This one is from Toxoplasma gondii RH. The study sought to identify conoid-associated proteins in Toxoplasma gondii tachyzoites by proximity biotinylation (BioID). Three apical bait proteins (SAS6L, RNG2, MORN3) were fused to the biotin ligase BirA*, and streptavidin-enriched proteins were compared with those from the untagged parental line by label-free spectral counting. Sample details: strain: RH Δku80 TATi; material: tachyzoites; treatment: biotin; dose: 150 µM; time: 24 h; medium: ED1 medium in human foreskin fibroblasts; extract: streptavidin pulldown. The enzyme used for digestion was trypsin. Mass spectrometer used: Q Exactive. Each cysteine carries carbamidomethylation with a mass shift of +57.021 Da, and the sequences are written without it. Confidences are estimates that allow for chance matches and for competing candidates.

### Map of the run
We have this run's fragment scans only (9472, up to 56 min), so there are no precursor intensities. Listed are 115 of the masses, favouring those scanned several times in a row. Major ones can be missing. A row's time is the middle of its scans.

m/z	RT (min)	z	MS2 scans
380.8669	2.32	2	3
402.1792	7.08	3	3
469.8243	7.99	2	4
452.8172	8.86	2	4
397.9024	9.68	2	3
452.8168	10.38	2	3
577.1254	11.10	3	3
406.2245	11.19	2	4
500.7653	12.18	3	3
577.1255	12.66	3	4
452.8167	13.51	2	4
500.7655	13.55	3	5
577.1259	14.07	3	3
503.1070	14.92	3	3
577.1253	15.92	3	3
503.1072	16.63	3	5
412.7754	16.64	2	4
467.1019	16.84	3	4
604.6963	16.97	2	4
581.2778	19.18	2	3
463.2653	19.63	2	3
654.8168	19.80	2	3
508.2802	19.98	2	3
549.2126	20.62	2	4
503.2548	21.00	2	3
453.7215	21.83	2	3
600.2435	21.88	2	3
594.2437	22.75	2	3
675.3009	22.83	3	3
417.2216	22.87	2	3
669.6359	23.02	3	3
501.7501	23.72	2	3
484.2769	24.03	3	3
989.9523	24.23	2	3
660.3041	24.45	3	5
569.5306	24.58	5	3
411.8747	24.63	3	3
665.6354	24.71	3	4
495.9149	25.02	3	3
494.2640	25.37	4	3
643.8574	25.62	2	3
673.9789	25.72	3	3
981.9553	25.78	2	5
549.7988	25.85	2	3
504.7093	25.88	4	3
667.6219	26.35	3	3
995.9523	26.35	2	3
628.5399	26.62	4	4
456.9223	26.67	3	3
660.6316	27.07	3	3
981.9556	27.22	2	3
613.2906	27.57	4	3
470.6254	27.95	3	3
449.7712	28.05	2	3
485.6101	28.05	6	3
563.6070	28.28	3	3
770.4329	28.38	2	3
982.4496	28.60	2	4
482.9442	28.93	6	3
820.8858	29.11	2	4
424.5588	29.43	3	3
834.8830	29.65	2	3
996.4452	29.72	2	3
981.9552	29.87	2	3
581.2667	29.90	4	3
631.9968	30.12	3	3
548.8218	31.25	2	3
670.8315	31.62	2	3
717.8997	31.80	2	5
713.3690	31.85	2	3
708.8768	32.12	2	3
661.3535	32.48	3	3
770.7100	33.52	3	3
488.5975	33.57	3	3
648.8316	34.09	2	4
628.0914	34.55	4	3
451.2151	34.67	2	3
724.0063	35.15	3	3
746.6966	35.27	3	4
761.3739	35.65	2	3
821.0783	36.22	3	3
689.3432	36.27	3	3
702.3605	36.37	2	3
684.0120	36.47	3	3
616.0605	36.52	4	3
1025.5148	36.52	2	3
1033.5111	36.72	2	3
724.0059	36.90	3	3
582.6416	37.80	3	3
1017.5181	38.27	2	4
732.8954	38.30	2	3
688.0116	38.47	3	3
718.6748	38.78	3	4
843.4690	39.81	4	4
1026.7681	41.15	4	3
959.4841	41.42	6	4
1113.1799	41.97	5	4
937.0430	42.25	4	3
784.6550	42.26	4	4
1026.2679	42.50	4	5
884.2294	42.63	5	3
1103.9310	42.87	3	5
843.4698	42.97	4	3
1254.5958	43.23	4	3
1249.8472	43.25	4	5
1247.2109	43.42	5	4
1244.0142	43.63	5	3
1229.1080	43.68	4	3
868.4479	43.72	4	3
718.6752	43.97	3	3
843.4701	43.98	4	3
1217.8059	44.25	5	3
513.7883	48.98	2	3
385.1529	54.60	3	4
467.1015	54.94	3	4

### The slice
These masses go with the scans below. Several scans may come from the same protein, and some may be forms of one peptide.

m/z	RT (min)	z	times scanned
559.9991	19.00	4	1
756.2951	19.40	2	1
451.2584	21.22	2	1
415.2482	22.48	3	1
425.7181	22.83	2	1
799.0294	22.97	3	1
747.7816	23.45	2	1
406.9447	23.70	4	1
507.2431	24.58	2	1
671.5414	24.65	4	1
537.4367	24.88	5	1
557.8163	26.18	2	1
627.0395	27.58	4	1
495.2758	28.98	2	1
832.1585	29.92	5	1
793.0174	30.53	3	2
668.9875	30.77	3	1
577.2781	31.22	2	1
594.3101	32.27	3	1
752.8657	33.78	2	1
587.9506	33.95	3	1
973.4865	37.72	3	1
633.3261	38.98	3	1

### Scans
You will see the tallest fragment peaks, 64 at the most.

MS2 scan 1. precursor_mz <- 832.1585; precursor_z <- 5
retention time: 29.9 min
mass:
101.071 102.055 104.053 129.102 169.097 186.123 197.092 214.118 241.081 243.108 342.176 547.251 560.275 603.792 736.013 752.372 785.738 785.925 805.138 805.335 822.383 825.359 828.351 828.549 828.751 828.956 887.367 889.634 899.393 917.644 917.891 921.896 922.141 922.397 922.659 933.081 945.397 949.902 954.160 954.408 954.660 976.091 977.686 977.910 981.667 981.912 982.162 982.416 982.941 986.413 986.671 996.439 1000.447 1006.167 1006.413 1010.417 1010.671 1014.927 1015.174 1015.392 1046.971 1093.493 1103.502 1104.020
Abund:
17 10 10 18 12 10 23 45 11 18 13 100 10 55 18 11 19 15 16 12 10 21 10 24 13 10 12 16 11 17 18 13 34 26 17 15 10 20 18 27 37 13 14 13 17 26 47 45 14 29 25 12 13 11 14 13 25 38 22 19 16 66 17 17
Fragment annotation: 752.372 = y6, 996.439 = y8 +ED, 1093.493 = y9 +P, 547.251 = y9^2, 603.792 = y10^2 +L, 1046.971 = y17^2, 736.013 = y18^3 +L, 822.383 = y20^3 +MQ, 214.118 = b2 +VN, 342.176 = b3 +Q, 945.397 = b23^3, 129.102 = y1-18, 197.092 = b2-17, 186.123 = a2, 828.351 = precursor-17^5, 101.071 = Imm-Q, 102.055 = Imm-E, 104.053 = Imm-M, 828.549 = precursor-17^5 isotope, 828.751 = precursor-17^5 2nd isotope, 828.956 = precursor-17^5 3rd isotope
Likeliest peptide: VNQEEEEDKEETDDMQLEEKEQQDLPEDHYGTFK via the M+2 peak [speculative]; VNQEEEEDKEETDDMQ[Deamidated]LEEKEQQDLPEDHYGTFK via the M+1 peak [speculative]; VNQEEEEDKEETDDMQLEEKEQQ[Deamidated]DLPEDHYGTFK via the M+1 peak [speculative]; VNQEEEEDKEETDDMQLEEKEQ[Deamidated]QDLPEDHYGTFK via the M+1 peak [speculative]
The 1 Da shift has two readings: isotope or deamidation.
Protein: Putative splicing factor 3b, subunit 3 (BN1205_024620, B9PGZ9)

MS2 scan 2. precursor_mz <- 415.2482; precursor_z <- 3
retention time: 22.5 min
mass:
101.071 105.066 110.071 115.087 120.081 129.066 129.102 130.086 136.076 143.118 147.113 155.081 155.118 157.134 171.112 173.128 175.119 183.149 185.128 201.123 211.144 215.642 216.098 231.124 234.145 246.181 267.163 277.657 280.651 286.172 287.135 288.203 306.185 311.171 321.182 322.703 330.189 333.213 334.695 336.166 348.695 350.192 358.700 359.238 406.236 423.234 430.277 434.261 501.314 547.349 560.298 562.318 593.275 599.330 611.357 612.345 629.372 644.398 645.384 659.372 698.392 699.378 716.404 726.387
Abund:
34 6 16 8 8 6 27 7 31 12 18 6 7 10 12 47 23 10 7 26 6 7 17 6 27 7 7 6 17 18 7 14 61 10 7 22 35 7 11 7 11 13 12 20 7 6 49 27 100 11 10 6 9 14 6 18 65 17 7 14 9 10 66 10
Fragment annotation: 147.113 = y1 +K, 234.145 = y2 +S, 333.213 = y3 +V, 434.261 = y4 +T, 547.349 = y5 +L, 644.398 = y6 +P, 322.703 = y6^2, 599.330 = b5, 348.695 = b6^2 +P, 129.102 = y1-18, 130.086 = y1-17, 110.071 = Imm-H, 136.076 = Imm-Y
Likeliest peptide: KHIGYPLTVSK via the M+1 peak [good]
Protein: Uncharacterized protein (BN1205_020040, B9PIE6)

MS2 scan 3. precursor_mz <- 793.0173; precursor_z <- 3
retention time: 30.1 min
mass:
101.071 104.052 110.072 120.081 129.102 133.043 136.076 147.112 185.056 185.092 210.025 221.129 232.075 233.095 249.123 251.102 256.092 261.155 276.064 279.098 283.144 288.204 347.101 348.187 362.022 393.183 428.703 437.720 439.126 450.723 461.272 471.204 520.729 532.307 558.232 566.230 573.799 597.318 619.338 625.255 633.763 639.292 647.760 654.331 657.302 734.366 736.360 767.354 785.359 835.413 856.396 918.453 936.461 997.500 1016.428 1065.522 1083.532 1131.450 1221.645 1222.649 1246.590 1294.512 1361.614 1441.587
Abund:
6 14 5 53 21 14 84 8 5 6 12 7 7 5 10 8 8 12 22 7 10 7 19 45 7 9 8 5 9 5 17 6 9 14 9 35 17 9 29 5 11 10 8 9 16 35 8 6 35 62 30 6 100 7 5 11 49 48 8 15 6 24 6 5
Fragment annotation: 147.112 = y1 +K, 261.155 = y2 +N, 348.187 = y3 +S, 461.272 = y4 +L, 532.307 = y5 +A, 619.338 = y6 +S, 734.366 = y7 +D, 835.413 = y8 +T, 936.461 = y9 +T, 1083.532 = y10 +F, 1246.590 = y11 +Y, 1361.614 = y12 +D, 233.095 = b2 +MT, 471.204 = b4 +TH, 558.232 = b5 +S, 657.302 = b6 +V, 785.359 = b7 +Q, 393.183 = b7^2, 856.396 = b8 +A, 428.703 = b8^2, 1016.428 = b9 +C, 1131.450 = b10 +D, 566.230 = b10^2, 1294.512 = b11 +Y, 647.760 = b11^2, 1441.587 = b12 +F, 129.102 = y1-18, 918.453 = y9-18, 1065.522 = y10-18, 639.292 = b6-18, 767.354 = b7-18, 221.129 = internal FT-28, 232.075 = internal AC, 249.123 = internal FT, 251.102 = internal DY-28, 276.064 = internal CD, 279.098 = internal DY, 347.101 = internal ACD, 439.126 = internal CDY, 101.071 = Imm-Q, 104.052 = Imm-M, 110.072 = Imm-H, 120.081 = Imm-F, 133.043 = Imm-C(cam), 136.076 = Imm-Y
Likeliest peptide: MTTHSVQACDYFTTDSALSNK [firm]
Protein: Uncharacterized protein (BN1205_020040, B9PIE6)

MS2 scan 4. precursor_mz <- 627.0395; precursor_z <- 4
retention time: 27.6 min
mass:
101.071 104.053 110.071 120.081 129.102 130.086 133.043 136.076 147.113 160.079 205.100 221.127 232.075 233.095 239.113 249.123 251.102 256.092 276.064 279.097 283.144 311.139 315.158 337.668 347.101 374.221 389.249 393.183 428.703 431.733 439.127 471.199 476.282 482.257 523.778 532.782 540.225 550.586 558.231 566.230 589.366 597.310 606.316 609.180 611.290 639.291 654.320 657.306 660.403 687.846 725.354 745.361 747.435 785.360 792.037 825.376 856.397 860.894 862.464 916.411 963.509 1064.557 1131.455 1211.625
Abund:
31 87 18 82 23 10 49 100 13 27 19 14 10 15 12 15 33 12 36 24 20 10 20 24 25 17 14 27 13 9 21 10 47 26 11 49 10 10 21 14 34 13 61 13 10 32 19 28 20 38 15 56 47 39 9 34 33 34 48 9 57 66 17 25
Compared with scan 3, the neutral mass is about 128.10 Da heavier. Recurring here: scan 3's b6, b7, b7^2, b8, b8^2, b10, b10^2 and y1. Shifted by that mass: scan 3's y2 to 389.249 (y3 here), y3 to 476.282 (y4 here), y4 to 589.366 (y5 here), y5 to 660.403 (y6 here), y6 to 747.435 (y7 here).
Fragment annotation: 147.113 = y1 +K, 389.249 = y3 +NK, 476.282 = y4 +S, 589.366 = y5 +L, 660.403 = y6 +A, 747.435 = y7 +S, 374.221 = y7^2, 862.464 = y8 +D, 431.733 = y8^2, 963.509 = y9 +T, 482.257 = y9^2, 1064.557 = y10 +T, 532.782 = y10^2, 1211.625 = y11 +F, 606.316 = y11^2, 687.846 = y12^2 +Y, 745.361 = y13^2 +D, 825.376 = y14^2 +C, 550.586 = y14^3, 860.894 = y15^2 +A, 792.037 = y21^3, 233.095 = b2 +MT, 471.199 = b4 +TH, 558.231 = b5 +S, 657.306 = b6 +V, 785.360 = b7 +Q, 393.183 = b7^2, 856.397 = b8 +A, 428.703 = b8^2, 1131.455 = b10 +CD, 566.230 = b10^2, 129.102 = y1-18, 130.086 = y1-17, 523.778 = y10-18^2, 597.310 = y11-18^2, 916.411 = y16-17^2, 540.225 = b5-18, 639.291 = b6-18, 205.100 = a2, 221.127 = internal FT-28, 232.075 = internal AC, 239.113 = internal TH, 249.123 = internal FT, 251.102 = internal DY-28, 276.064 = internal CD, 279.097 = internal DY, 283.144 = internal YF-28, 311.139 = internal YF, 347.101 = internal ACD, 439.127 = internal CDY, 101.071 = Imm-Q, 104.053 = Imm-M, 110.071 = Imm-H, 120.081 = Imm-F, 133.043 = Imm-C(cam), 136.076 = Imm-Y
Likeliest peptide: MTTHSVQACDYFTTDSALSNKK [firm]
Protein: Uncharacterized protein (BN1205_020040, B9PIE6)

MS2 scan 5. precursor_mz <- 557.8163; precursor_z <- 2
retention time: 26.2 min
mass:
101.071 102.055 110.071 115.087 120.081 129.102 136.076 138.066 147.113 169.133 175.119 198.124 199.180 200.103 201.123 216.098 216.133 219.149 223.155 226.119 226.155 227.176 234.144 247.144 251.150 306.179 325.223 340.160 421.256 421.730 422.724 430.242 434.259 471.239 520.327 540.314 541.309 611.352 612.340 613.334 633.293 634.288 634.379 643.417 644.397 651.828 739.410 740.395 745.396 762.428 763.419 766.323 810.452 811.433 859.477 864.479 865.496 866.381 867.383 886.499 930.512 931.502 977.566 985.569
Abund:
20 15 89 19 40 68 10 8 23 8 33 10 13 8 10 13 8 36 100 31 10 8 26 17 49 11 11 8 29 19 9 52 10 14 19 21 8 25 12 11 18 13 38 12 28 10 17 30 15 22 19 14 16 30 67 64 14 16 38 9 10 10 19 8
Fragment annotation: 147.113 = y1 +K, 234.144 = y2 +S, 434.259 = y4 +TV, 644.397 = y6 +PL, 864.479 = y8 +GY, 977.566 = y9 +I, 251.150 = b2 +HI, 471.239 = b4 +GY, 129.102 = y1-18, 216.133 = y2-18, 223.155 = a2, 110.071 = Imm-H, 136.076 = Imm-Y
Likeliest peptide: HIGYPLTVSK [firm]
Protein: Uncharacterized protein (BN1205_020040, B9PIE6)
Probably mixed in: KPVSQAQAPQNVFVR (3+), giving 175.119 = y1, 226.155 = b2, 325.223 = b3, 421.256 = y3, 520.327 = y4, 540.314 = b5, 611.352 = b6, 739.410 = b7, 762.428 = y6, 859.477 = y7, 930.512 = y8

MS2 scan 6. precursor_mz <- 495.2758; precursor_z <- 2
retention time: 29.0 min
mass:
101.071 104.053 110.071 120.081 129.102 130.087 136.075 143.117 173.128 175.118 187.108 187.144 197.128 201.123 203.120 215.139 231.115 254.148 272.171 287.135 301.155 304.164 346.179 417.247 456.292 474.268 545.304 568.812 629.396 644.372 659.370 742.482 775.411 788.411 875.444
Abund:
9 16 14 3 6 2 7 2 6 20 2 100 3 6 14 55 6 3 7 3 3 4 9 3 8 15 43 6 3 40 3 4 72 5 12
Fragment annotation: 175.118 = y1 +R, 304.164 = y2 +E, 474.268 = y4 +AV, 545.304 = y5 +A, 644.372 = y6 +V, 775.411 = y7 +M, 215.139 = b2 +TL, 346.179 = b3 +M, 287.135 = y2-17, 197.128 = b2-18, 187.144 = a2, 203.120 = internal MV-28, 231.115 = internal MV, 104.053 = Imm-M
Likeliest peptide: TLMVAAVER [firm]
Protein: Putative splicing factor 3b, subunit 3 (BN1205_024620, B9PGZ9)

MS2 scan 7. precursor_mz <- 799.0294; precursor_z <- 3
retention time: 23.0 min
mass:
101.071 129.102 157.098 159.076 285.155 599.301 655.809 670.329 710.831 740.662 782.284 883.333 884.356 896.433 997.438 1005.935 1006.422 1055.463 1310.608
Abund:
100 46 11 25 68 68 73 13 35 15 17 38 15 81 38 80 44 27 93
Fragment annotation: 782.284 = y6, 883.333 = y7 +T, 884.356 = y15^2, 1005.935 = y18^2 +GSV, 1055.463 = y19^2 +V, 157.098 = b2 +GV, 285.155 = b3 +Q, 997.438 = y18-17^2, 129.102 = a2, 101.071 = Imm-Q
Likeliest peptide: GVQVGSVQKQEGNAETECTGCR via the M+1 peak [good]
Protein: Uncharacterized protein (BN1205_020040, B9PIE6)

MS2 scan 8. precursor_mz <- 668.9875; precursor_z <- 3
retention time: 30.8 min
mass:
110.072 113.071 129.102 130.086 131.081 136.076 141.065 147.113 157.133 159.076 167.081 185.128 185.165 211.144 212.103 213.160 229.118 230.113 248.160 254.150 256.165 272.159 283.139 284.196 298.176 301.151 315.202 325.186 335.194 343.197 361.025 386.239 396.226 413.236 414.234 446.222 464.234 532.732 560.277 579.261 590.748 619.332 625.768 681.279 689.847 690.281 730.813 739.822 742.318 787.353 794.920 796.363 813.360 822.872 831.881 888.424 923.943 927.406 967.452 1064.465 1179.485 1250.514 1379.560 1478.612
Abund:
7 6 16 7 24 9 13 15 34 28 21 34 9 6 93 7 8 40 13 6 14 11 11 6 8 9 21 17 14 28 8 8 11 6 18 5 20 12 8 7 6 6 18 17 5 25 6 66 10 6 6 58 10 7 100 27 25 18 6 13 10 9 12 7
Fragment annotation: 147.113 = y1 +K, 248.160 = y2 +T, 335.194 = y3 +S, 464.234 = y4 +E, 579.261 = y5 +D, 742.318 = y6 +Y, 813.360 = y7 +A, 927.406 = y8 +N, 1064.465 = y9 +H, 532.732 = y9^2, 1179.485 = y10 +D, 1250.514 = y11 +A, 625.768 = y11^2, 1379.560 = y12 +E, 690.281 = y12^2, 739.822 = y13^2 +V, 796.363 = y14^2 +I, 831.881 = y15^2 +A, 888.424 = y16^2 +L, 923.943 = y17^2 +A, 967.452 = y18^2 +S, 159.076 = b2 +AS, 230.113 = b3 +A, 343.197 = b4 +L, 414.234 = b5 +A, 129.102 = y1-18, 130.086 = y1-17, 446.222 = y4-18, 681.279 = y12-18^2, 730.813 = y13-18^2, 787.353 = y14-18^2, 822.872 = y15-18^2, 141.065 = b2-18, 212.103 = b3-18, 325.186 = b4-18, 396.226 = b5-18, 131.081 = a2, 315.202 = a4, 386.239 = a5, 157.133 = internal AL-28, 185.128 = internal AL, 185.165 = internal IV-28, 213.160 = internal IV, 229.118 = internal VE, 254.150 = internal SAL-18, 256.165 = internal ALA, 272.159 = internal SAL, 284.196 = internal AIV, 413.236 = internal AIVE, 110.072 = Imm-H, 136.076 = Imm-Y
Likeliest peptide: ASALAIVEADHNAYDESTK [firm]
Protein: Putative splicing factor 3b, subunit 3 (BN1205_024620, B9PGZ9)

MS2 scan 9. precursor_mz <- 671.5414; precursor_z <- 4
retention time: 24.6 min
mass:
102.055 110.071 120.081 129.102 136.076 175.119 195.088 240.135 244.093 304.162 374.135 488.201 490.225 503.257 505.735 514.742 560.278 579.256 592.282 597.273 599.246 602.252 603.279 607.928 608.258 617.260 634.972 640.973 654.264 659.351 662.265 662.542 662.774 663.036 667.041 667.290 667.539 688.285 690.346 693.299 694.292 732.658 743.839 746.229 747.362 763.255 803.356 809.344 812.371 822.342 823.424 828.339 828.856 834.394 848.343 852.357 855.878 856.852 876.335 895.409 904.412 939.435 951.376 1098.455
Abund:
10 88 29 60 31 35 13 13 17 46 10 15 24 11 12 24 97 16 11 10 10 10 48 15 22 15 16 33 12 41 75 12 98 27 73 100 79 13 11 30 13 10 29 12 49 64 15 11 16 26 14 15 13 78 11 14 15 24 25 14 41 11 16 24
Fragment annotation: 175.119 = y1 +R, 304.162 = y2 +E, 490.225 = y4 +GE, 690.346 = y6 +SL, 747.362 = y7 +G, 834.394 = y8 +S, 514.742 = y10^2 +GH, 743.839 = y14^2, 812.371 = y15^2 +H, 904.412 = y17^2 +PS, 603.279 = y17^3, 640.973 = y18^3 +L, 732.658 = y20^3 +CD, 809.344 = y22^3 +DD, 852.357 = y23^3 +E, 488.201 = b4, 763.255 = b6 +CD, 876.335 = b7 +L, 599.246 = b10^2 +PSH, 828.339 = b14^2, 856.852 = b15^2 +G, 617.260 = b16^3 +H, 694.292 = b19^3 +SGS, 505.735 = y10-18^2, 895.409 = y17-18^2, 240.135 = b2-18, 746.229 = b6-17, 848.343 = b15-17^2, 667.041 = precursor-18^4, 667.290 = precursor-17^4, 195.088 = internal GH, 102.055 = Imm-E, 110.071 = Imm-H, 667.539 = precursor-17^4 isotope
Likeliest peptide: KEDDCDLPSHTELN[Deamidated]GHSGSLGEER [good]
Protein: Uncharacterized protein (BN1205_020040, B9PIE6)

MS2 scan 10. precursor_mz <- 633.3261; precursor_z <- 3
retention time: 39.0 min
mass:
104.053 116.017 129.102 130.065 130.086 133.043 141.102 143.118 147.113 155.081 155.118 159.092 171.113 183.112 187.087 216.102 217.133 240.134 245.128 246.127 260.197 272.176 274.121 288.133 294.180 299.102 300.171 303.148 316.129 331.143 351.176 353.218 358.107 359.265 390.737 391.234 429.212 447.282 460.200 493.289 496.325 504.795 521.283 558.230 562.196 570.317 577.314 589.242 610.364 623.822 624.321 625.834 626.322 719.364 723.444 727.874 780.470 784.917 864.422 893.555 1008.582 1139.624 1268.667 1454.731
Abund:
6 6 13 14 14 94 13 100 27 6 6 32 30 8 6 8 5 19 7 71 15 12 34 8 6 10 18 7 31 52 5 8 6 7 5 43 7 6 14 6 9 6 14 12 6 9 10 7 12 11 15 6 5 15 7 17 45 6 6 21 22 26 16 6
Fragment annotation: 147.113 = y1 +K, 260.197 = y2 +I, 359.265 = y3 +V, 496.325 = y4 +H, 610.364 = y5 +N, 723.444 = y6 +L, 780.470 = y7 +G, 390.737 = y7^2, 893.555 = y8 +L, 447.282 = y8^2, 1008.582 = y9 +D, 504.795 = y9^2, 1139.624 = y10 +M, 570.317 = y10^2, 1268.667 = y11 +E, 1454.731 = y12 +W, 727.874 = y12^2, 864.422 = y14^2 +CL, 171.113 = b2 +GL, 331.143 = b3 +C, 129.102 = y1-18, 130.086 = y1-17, 625.834 = y11-18^2, 626.322 = y11-17^2, 719.364 = y12-17^2, 143.118 = a2, 303.148 = a3, 246.127 = internal LC-28, 272.176 = internal LW-28, 274.121 = internal LC, 288.133 = internal WE-28, 300.171 = internal LW, 316.129 = internal WE, 351.176 = internal NHV, 429.212 = internal LWE, 460.200 = internal CLW, 562.196 = internal WEMD, 589.242 = internal CLWE, 104.053 = Imm-M, 133.043 = Imm-C(cam), 159.092 = Imm-W
Likeliest peptide: GLCLWEMDLGLNHVIK [firm]
Protein: Putative splicing factor 3b, subunit 3 (BN1205_024620, B9PGZ9)

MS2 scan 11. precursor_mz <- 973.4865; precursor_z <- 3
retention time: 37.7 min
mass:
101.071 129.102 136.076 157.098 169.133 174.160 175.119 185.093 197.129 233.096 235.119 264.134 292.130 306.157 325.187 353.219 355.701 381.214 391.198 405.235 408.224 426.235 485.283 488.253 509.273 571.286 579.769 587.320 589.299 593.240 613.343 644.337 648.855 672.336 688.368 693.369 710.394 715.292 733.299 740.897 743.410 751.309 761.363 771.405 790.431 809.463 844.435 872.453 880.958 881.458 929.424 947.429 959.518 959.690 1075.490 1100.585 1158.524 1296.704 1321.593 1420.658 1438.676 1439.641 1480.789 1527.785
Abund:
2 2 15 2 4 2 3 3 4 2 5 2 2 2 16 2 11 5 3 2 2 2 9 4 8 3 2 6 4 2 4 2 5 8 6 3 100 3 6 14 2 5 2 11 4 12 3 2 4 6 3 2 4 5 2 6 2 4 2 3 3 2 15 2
Fragment annotation: 175.119 = y1 +R, 485.283 = y4 +PNV, 613.343 = y6 +GA, 710.394 = y7 +P, 355.701 = y7^2, 809.463 = y8 +V, 405.235 = y8^2, 1100.585 = y10 +QY, 1296.704 = y12 +PV, 648.855 = y12^2, 1480.789 = y14 +PS, 740.897 = y14^2, 790.431 = y15^2 +V, 233.096 = b2 +TM, 593.240 = b5 +SCL, 751.309 = b7 +GT, 947.429 = b9 +PV, 1075.490 = b10 +Q, 1438.676 = b13 +TYV, 693.369 = y7-17, 733.299 = b7-18, 929.424 = b9-18, 1158.524 = b11-18, 1321.593 = b12-18, 1420.658 = b13-18, 292.130 = a3, 157.098 = internal PS-28, 169.133 = internal PV-28, 185.093 = internal PS, 197.129 = internal PV, 325.187 = internal PVQ, 381.214 = internal VPSP, 391.198 = internal VQY, 426.235 = internal TPVQ, 488.253 = internal PVQY, 509.273 = internal PSPVQ, 587.320 = internal PVQYV, 589.299 = internal PVQTY, 672.336 = internal PSPVQY, 688.368 = internal PVQTYV, 101.071 = Imm-Q, 136.076 = Imm-Y
Likeliest peptide: TMSCLGTPVQTYVPSPVQYVPGAPNVR [firm]
Protein: Uncharacterized protein (BN1205_020040, B9PIE6)

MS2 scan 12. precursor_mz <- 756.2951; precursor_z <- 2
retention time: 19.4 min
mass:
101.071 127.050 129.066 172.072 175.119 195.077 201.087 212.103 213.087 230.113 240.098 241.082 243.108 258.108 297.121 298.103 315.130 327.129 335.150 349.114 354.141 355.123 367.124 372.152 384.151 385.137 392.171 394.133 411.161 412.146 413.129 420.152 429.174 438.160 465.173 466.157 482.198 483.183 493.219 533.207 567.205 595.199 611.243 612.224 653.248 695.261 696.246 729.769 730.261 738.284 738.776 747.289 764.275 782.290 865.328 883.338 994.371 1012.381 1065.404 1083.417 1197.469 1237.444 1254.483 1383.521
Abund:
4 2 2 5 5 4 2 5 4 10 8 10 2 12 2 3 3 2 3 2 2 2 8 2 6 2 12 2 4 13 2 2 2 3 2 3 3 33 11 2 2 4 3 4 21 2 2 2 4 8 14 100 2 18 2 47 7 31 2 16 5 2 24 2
Fragment annotation: 175.119 = y1 +R, 335.150 = y2 +C, 392.171 = y3 +G, 493.219 = y4 +T, 653.248 = y5 +C, 782.290 = y6 +E, 883.338 = y7 +T, 1012.381 = y8 +E, 1083.417 = y9 +A, 1197.469 = y10 +N, 1254.483 = y11 +G, 1383.521 = y12 +E, 258.108 = b2 +QE, 315.130 = b3 +G, 429.174 = b4 +N, 764.275 = y6-18, 865.328 = y7-18, 994.371 = y8-18, 1065.404 = y9-18, 533.207 = y9-18^2, 240.098 = b2-18, 241.082 = b2-17, 297.121 = b3-18, 298.103 = b3-17, 411.161 = b4-18, 412.146 = b4-17, 482.198 = b5-18, 483.183 = b5-17, 611.243 = b6-18, 612.224 = b6-17, 101.071 = a1, 230.113 = a2, 747.289 = precursor-18^2, 172.072 = internal GN, 201.087 = internal AE, 243.108 = internal GNA, 372.152 = internal EGNA
Likeliest peptide: QEGNAETECTGCR [firm]
Protein: Uncharacterized protein (BN1205_020040, B9PIE6)

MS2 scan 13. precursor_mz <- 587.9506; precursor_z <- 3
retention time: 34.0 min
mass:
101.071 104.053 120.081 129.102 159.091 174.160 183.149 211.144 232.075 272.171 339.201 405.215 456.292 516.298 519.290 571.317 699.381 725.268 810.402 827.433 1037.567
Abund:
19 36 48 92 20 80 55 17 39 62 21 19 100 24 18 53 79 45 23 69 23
Fragment annotation: 272.171 = y2 +PR, 456.292 = y4 +AL, 571.317 = y5 +D, 699.381 = y6 +Q, 827.433 = y7 +Q, 1037.567 = y9 +PL, 519.290 = y9^2, 232.075 = b2 +AC, 725.268 = b6, 810.402 = y7-17, 405.215 = y7-18^2, 183.149 = internal PL-28, 211.144 = internal PL, 339.201 = internal PLQ, 101.071 = Imm-Q, 104.053 = Imm-M, 120.081 = Imm-F
Likeliest peptide: ACFTNMPLQQDALPR [firm]
Protein: Uncharacterized protein (BN1205_020040, B9PIE6)

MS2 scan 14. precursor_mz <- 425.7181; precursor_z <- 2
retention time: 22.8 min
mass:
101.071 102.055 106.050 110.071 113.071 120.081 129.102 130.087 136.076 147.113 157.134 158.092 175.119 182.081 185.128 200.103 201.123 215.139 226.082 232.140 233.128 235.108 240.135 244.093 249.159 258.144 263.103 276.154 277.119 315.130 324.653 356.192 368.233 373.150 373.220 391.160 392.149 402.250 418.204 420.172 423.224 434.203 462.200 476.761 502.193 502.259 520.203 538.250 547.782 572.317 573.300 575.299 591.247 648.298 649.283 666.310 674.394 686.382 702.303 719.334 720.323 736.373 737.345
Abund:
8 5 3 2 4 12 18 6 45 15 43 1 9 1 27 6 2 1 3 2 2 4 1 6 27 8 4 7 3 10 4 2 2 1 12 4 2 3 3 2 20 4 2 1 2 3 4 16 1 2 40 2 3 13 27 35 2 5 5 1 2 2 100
Fragment annotation: 147.113 = y1 +K, 276.154 = y2 +E, 423.224 = y3 +F, 538.250 = y4 +D, 666.310 = y5 +Q, 737.345 = y6 +A, 185.128 = b2 +IA, 129.102 = y1-18, 130.087 = y1-17, 258.144 = y2-18, 648.298 = y5-18, 649.283 = y5-17, 324.653 = y5-18^2, 719.334 = y6-18, 720.323 = y6-17, 157.134 = a2, 200.103 = internal AQ, 235.108 = internal DF-28, 244.093 = internal QD, 263.103 = internal DF, 277.119 = internal FE, 315.130 = internal AQD, 391.160 = internal QDF, 462.200 = internal AQDF, 520.203 = internal QDFE, 101.071 = Imm-Q, 102.055 = Imm-E, 120.081 = Imm-F
Likeliest peptide: IAQDFEK [firm]
Protein: Putative splicing factor 3b, subunit 3 (BN1205_024620, B9PGZ9)

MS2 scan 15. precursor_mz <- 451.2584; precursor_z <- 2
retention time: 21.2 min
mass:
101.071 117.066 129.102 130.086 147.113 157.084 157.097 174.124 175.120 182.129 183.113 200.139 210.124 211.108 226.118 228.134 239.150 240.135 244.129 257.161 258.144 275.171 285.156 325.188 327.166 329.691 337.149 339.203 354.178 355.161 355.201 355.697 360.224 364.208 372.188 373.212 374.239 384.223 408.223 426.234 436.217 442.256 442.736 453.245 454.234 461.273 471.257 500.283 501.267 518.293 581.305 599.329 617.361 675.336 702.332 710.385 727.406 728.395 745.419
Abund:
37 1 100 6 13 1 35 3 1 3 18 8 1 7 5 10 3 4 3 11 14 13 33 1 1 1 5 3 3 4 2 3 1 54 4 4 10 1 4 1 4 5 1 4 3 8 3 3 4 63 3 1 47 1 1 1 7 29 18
Fragment annotation: 147.113 = y1 +K, 275.171 = y2 +Q, 374.239 = y3 +V, 461.273 = y4 +S, 518.293 = y5 +G, 617.361 = y6 +V, 745.419 = y7 +Q, 373.212 = y7^2, 157.097 = b2 +GV, 285.156 = b3 +Q, 384.223 = b4 +V, 130.086 = y1-17, 258.144 = y2-17, 500.283 = y5-18, 501.267 = y5-17, 727.406 = y7-18, 728.395 = y7-17, 364.208 = y7-18^2, 129.102 = a2, 257.161 = a3, 442.256 = precursor-18^2, 200.139 = internal VQ-28, 226.118 = internal VGS-18, 228.134 = internal VQ, 244.129 = internal VGS, 372.188 = internal QVGS, 101.071 = Imm-Q
Likeliest peptide: GVQVGSVQK [firm]
Protein: Uncharacterized protein (BN1205_020040, B9PIE6)

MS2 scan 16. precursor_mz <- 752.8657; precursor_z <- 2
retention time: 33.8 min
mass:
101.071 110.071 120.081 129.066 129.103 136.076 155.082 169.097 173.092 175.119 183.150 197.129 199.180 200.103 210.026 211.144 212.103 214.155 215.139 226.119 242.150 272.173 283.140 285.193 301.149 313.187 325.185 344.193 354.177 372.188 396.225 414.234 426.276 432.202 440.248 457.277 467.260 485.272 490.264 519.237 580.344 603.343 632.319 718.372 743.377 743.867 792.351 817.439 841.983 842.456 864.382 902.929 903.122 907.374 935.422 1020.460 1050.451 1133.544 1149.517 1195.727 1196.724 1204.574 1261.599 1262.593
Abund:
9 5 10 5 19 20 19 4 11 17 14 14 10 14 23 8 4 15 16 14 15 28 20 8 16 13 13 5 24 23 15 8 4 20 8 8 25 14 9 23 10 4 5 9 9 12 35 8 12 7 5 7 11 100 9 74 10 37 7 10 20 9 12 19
Fragment annotation: 175.119 = y1 +R, 272.173 = y2 +P, 432.202 = y3 +C, 519.237 = y4 +S, 632.319 = y5 +L, 792.351 = y6 +C, 907.374 = y7 +D, 1020.460 = y8 +I, 1133.544 = y9 +L, 1204.574 = y10 +A, 1261.599 = y11 +G, 173.092 = b2 +AT, 301.149 = b4 +AG, 372.188 = b5 +A, 485.272 = b6 +L, 155.082 = b2-18, 226.119 = b3-18, 283.140 = b4-18, 354.177 = b5-18, 467.260 = b6-18, 580.344 = b7-18, 344.193 = a5, 457.277 = a6, 743.867 = precursor-18^2, 101.071 = internal AG-28, 129.066 = internal AG, 200.103 = internal AGA, 242.150 = internal GAL, 313.187 = internal AGAL
Likeliest peptide: ATAGALIDCLSCPR [firm]
Protein: Uncharacterized protein (BN1205_020040, B9PIE6)

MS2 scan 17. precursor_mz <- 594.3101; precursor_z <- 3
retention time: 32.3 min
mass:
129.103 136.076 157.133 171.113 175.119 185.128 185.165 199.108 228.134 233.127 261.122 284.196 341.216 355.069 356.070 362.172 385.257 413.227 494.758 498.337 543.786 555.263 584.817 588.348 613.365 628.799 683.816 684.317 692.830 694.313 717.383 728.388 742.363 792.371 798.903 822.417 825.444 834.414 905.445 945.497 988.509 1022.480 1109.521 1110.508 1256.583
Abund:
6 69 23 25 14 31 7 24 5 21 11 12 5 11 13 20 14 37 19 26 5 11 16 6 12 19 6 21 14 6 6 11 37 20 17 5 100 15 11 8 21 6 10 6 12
Fragment annotation: 175.119 = y1 +R, 694.313 = y5, 822.417 = y6 +K, 1022.480 = y8 +AE, 1109.521 = y9 +S, 555.263 = y9^2, 1256.583 = y10 +F, 628.799 = y10^2, 692.830 = y11^2 +Q, 742.363 = y12^2 +V, 798.903 = y13^2 +I, 834.414 = y14^2 +A, 185.128 = b2 +LA, 683.816 = y11-18^2, 684.317 = y11-17^2, 157.133 = a2, 284.196 = internal AIV, 341.216 = internal IVQ
Likeliest peptide: LAIVQFSAEKNEFER [firm]
Protein: Putative splicing factor 3b, subunit 3 (BN1205_024620, B9PGZ9)

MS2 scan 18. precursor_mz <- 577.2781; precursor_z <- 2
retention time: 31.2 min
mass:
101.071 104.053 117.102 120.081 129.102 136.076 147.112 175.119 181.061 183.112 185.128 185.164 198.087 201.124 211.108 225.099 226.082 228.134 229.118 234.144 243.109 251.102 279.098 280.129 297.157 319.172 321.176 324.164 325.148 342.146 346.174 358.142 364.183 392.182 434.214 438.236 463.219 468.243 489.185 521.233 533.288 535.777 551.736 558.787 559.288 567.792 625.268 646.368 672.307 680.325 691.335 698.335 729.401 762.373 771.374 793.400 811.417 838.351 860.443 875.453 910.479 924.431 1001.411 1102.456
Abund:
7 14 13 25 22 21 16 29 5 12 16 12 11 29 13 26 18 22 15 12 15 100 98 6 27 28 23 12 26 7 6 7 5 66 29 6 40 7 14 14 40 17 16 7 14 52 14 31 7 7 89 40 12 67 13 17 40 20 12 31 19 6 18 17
Fragment annotation: 175.119 = y1 +R, 319.172 = y3 +SG, 521.233 = y5 +SD, 691.335 = y7 +IG, 346.174 = y7^2, 762.373 = y8 +A, 875.453 = y9 +L, 438.236 = y9^2, 279.098 = b2 +DY, 392.182 = b3 +L, 463.219 = b4 +A, 251.102 = a2, 364.183 = a3, 185.128 = internal LA, 136.076 = Imm-Y
Likeliest peptide: DYLAIGSDSGR [firm]
Protein: Putative splicing factor 3b, subunit 3 (BN1205_024620, B9PGZ9)

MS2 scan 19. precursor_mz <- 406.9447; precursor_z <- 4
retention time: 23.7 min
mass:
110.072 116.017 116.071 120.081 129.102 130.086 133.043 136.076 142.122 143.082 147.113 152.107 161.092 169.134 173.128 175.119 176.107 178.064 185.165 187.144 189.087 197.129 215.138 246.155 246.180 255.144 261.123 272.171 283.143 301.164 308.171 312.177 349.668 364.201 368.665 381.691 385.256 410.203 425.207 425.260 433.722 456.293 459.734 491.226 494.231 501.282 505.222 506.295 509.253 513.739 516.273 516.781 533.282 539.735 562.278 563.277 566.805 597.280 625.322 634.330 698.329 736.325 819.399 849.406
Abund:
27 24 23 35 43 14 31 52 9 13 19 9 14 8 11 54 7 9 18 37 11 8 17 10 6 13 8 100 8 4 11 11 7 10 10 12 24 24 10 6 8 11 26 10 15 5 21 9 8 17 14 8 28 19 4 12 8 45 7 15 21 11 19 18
Fragment annotation: 175.119 = y1 +R, 272.171 = y2 +P, 385.256 = y3 +I, 456.293 = y4 +A, 736.325 = b6, 368.665 = b6^2, 849.406 = b7 +I, 425.207 = b7^2, 505.222 = b8^2 +C, 255.144 = y2-17, 110.072 = Imm-H, 133.043 = Imm-C(cam)
Likeliest peptide: KPDHEEICCAIPR [firm]
Protein: Putative splicing factor 3b, subunit 3 (BN1205_024620, B9PGZ9)

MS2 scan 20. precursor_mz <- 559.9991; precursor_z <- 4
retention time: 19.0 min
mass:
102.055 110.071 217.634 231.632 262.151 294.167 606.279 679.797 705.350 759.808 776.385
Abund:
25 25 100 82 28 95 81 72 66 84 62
Fragment annotation: 262.151 = y2 +SR, 606.279 = y5 +SQE, 705.350 = y6 +V, 776.385 = y7 +A, 679.797 = y13^2, 759.808 = y14^2 +C, 294.167 = b2 +RH, 231.632 = b4^2 +PA, 102.055 = Imm-E, 110.071 = Imm-H
Likeliest peptide: RHPAAGECGDSDAHAVSQESR [good]
Protein: Lysosomal acid lipase/cholesteryl ester hydrolase (BN1205_014660, B6KQK3)

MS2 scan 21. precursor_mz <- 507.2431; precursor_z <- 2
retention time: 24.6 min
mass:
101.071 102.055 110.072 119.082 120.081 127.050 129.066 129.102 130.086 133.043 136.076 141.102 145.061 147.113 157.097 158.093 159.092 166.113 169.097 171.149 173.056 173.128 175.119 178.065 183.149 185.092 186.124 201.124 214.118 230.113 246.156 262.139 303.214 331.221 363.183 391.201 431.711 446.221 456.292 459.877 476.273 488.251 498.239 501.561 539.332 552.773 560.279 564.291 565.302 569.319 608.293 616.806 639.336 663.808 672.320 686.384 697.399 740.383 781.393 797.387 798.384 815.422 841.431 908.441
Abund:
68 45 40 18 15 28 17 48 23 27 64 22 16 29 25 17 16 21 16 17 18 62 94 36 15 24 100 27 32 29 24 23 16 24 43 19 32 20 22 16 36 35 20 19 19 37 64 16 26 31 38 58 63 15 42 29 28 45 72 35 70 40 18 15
Fragment annotation: 147.113 = y1 +K, 262.139 = y2 +D, 363.183 = y3 +T, 476.273 = y4 +L, 639.336 = y5 +Y, 740.383 = y6 +T, 841.431 = y7 +T, 173.056 = b2 +GD, 129.102 = y1-18, 130.086 = y1-17, 145.061 = a2, 498.239 = precursor-18^2, 136.076 = Imm-Y
Likeliest peptide: GDTTYLTDK [firm]
Protein: Putative splicing factor 3b, subunit 3 (BN1205_024620, B9PGZ9)

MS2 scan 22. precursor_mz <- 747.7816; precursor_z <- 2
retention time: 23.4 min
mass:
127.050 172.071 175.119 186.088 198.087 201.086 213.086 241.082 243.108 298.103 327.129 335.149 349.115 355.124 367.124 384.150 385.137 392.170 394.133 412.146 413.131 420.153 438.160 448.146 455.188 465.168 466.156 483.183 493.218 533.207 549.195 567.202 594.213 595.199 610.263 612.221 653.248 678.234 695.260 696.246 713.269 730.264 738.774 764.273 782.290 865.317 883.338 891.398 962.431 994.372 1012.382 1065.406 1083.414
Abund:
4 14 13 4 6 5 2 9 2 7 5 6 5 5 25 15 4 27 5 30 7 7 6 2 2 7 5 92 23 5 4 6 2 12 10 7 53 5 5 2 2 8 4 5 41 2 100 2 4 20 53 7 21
Relative to scan 12, this peptide measures about 17.03 Da lighter. The peaks in common include that scan's y2, y3, y4, y5, y6, y7, y8 and y9. Moved by the same mass: scan 12's b2 to 241.082, b3 to 298.103, b4 to 412.146.
Fragment annotation: 175.119 = y1 +R, 335.149 = y2 +C, 392.170 = y3 +G, 493.218 = y4 +T, 653.248 = y5 +C, 782.290 = y6 +E, 883.338 = y7 +T, 1012.382 = y8 +E, 1083.414 = y9 +A, 241.082 = b2 +[Gln->pyro-Glu]-QE, 298.103 = b3 +G, 412.146 = b4 +N, 483.183 = b5 +A, 612.221 = b6 +E, 713.269 = b7 +T, 764.273 = y6-18, 994.372 = y8-18, 1065.406 = y9-18, 533.207 = y9-18^2, 394.133 = b4-18, 465.168 = b5-18, 466.156 = b5-17, 594.213 = b6-18, 595.199 = b6-17, 695.260 = b7-18, 696.246 = b7-17, 213.086 = a2, 384.150 = a4, 455.188 = a5, 738.774 = precursor-18^2, 172.071 = internal GN, 186.088 = internal NA, 201.086 = internal AE, 243.108 = internal GNA, 448.146 = internal ECTG
Likeliest peptide: [Gln->pyro-Glu]-QEGNAETECTGCR [firm]
Protein: Uncharacterized protein (BN1205_020040, B9PIE6)

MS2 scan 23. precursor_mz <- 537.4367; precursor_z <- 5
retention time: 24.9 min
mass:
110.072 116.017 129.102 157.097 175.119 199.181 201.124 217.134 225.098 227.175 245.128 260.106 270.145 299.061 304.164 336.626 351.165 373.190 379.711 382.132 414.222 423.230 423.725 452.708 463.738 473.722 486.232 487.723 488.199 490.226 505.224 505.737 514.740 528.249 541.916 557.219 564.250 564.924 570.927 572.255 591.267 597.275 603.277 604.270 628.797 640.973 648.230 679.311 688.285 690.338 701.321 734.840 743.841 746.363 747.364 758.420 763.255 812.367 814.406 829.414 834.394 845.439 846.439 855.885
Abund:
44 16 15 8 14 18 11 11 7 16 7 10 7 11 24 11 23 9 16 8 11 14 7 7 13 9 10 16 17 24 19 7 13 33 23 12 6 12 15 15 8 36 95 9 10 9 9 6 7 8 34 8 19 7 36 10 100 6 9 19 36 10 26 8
The same neutral mass as scan 9, at another charge and at about the same time. Shared peaks include scan 9's y6, y7, y8, y10^2, y14^2, y15^2, y17^3 and y18^3.
Fragment annotation: 175.119 = y1 +R, 304.164 = y2 +E, 490.226 = y4 +GE, 690.338 = y6 +SL, 747.364 = y7 +G, 834.394 = y8 +S, 486.232 = y9^2 +H, 514.740 = y10^2 +G, 572.255 = y11^2 +N[Deamidated], 628.797 = y12^2 +L, 743.841 = y14^2 +TE, 812.367 = y15^2 +H, 541.916 = y15^3, 855.885 = y16^2 +S, 570.927 = y16^3, 603.277 = y17^3 +P, 640.973 = y18^3 +L, 679.311 = y19^3 +D, 488.199 = b4, 648.230 = b5 +C, 763.255 = b6 +D, 382.132 = b6^2, 505.737 = y10-18^2, 734.840 = y14-18^2, 201.124 = internal SL, 225.098 = internal SH, 110.072 = Imm-H
Likeliest peptide: KEDDCDLPSHTELN[Deamidated]GHSGSLGEER [firm]
Protein: Uncharacterized protein (BN1205_020040, B9PIE6)

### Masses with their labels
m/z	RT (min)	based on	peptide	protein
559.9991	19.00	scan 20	RHPAAGECGDSDAHAVSQESR	Lysosomal acid lipase/cholesteryl ester hydrolase (B6KQK3)
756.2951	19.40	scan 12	QEGNAETECTGCR	Uncharacterized protein (B9PIE6)
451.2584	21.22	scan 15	GVQVGSVQK	Uncharacterized protein (B9PIE6)
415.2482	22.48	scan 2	KHIGYPLTVSK via the M+1 peak	Uncharacterized protein (B9PIE6)
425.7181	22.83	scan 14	IAQDFEK	Putative splicing factor 3b, subunit 3 (B9PGZ9)
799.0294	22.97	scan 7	GVQVGSVQKQEGNAETECTGCR via the M+1 peak	Uncharacterized protein (B9PIE6)
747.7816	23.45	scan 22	[Gln->pyro-Glu]-QEGNAETECTGCR	Uncharacterized protein (B9PIE6)
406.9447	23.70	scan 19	KPDHEEICCAIPR	Putative splicing factor 3b, subunit 3 (B9PGZ9)
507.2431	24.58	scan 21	GDTTYLTDK	Putative splicing factor 3b, subunit 3 (B9PGZ9)
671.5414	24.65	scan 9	KEDDCDLPSHTELN[Deamidated]GHSGSLGEER	Uncharacterized protein (B9PIE6)
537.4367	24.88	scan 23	KEDDCDLPSHTELN[Deamidated]GHSGSLGEER	Uncharacterized protein (B9PIE6)
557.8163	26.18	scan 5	HIGYPLTVSK	Uncharacterized protein (B9PIE6)
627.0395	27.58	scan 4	MTTHSVQACDYFTTDSALSNKK	Uncharacterized protein (B9PIE6)
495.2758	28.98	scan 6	TLMVAAVER	Putative splicing factor 3b, subunit 3 (B9PGZ9)
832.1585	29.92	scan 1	VNQEEEEDKEETDDMQLEEKEQQDLPEDHYGTFK via the M+2 peak (uncertain)	Putative splicing factor 3b, subunit 3 (B9PGZ9)
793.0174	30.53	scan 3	MTTHSVQACDYFTTDSALSNK	Uncharacterized protein (B9PIE6)
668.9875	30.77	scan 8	ASALAIVEADHNAYDESTK	Putative splicing factor 3b, subunit 3 (B9PGZ9)
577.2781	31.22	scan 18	DYLAIGSDSGR	Putative splicing factor 3b, subunit 3 (B9PGZ9)
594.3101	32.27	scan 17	LAIVQFSAEKNEFER	Putative splicing factor 3b, subunit 3 (B9PGZ9)
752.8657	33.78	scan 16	ATAGALIDCLSCPR	Uncharacterized protein (B9PIE6)
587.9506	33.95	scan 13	ACFTNMPLQQDALPR	Uncharacterized protein (B9PIE6)
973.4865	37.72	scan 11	TMSCLGTPVQTYVPSPVQYVPGAPNVR	Uncharacterized protein (B9PIE6)
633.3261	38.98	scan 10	GLCLWEMDLGLNHVIK	Putative splicing factor 3b, subunit 3 (B9PGZ9)

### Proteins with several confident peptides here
- Scans 1, 6, 8, 10, 14, 17, 18, 19 and 21: 9 peptides of Putative splicing factor 3b, subunit 3 (BN1205_024620, B9PGZ9). These scans cover residues 76-101, 129-137, 206-221, 261-273, 814-832, 844-877, 1094-1102 and 1210-1216 of its 1233 residues.
- Scans 2, 3, 4, 5, 7, 9, 11, 12, 13, 15, 16, 22 and 23: 11 peptides of Uncharacterized protein (BN1205_020040, B9PIE6). These scans cover residues 27-40, 70-84, 114-140 and 183-260 of its 401 residues.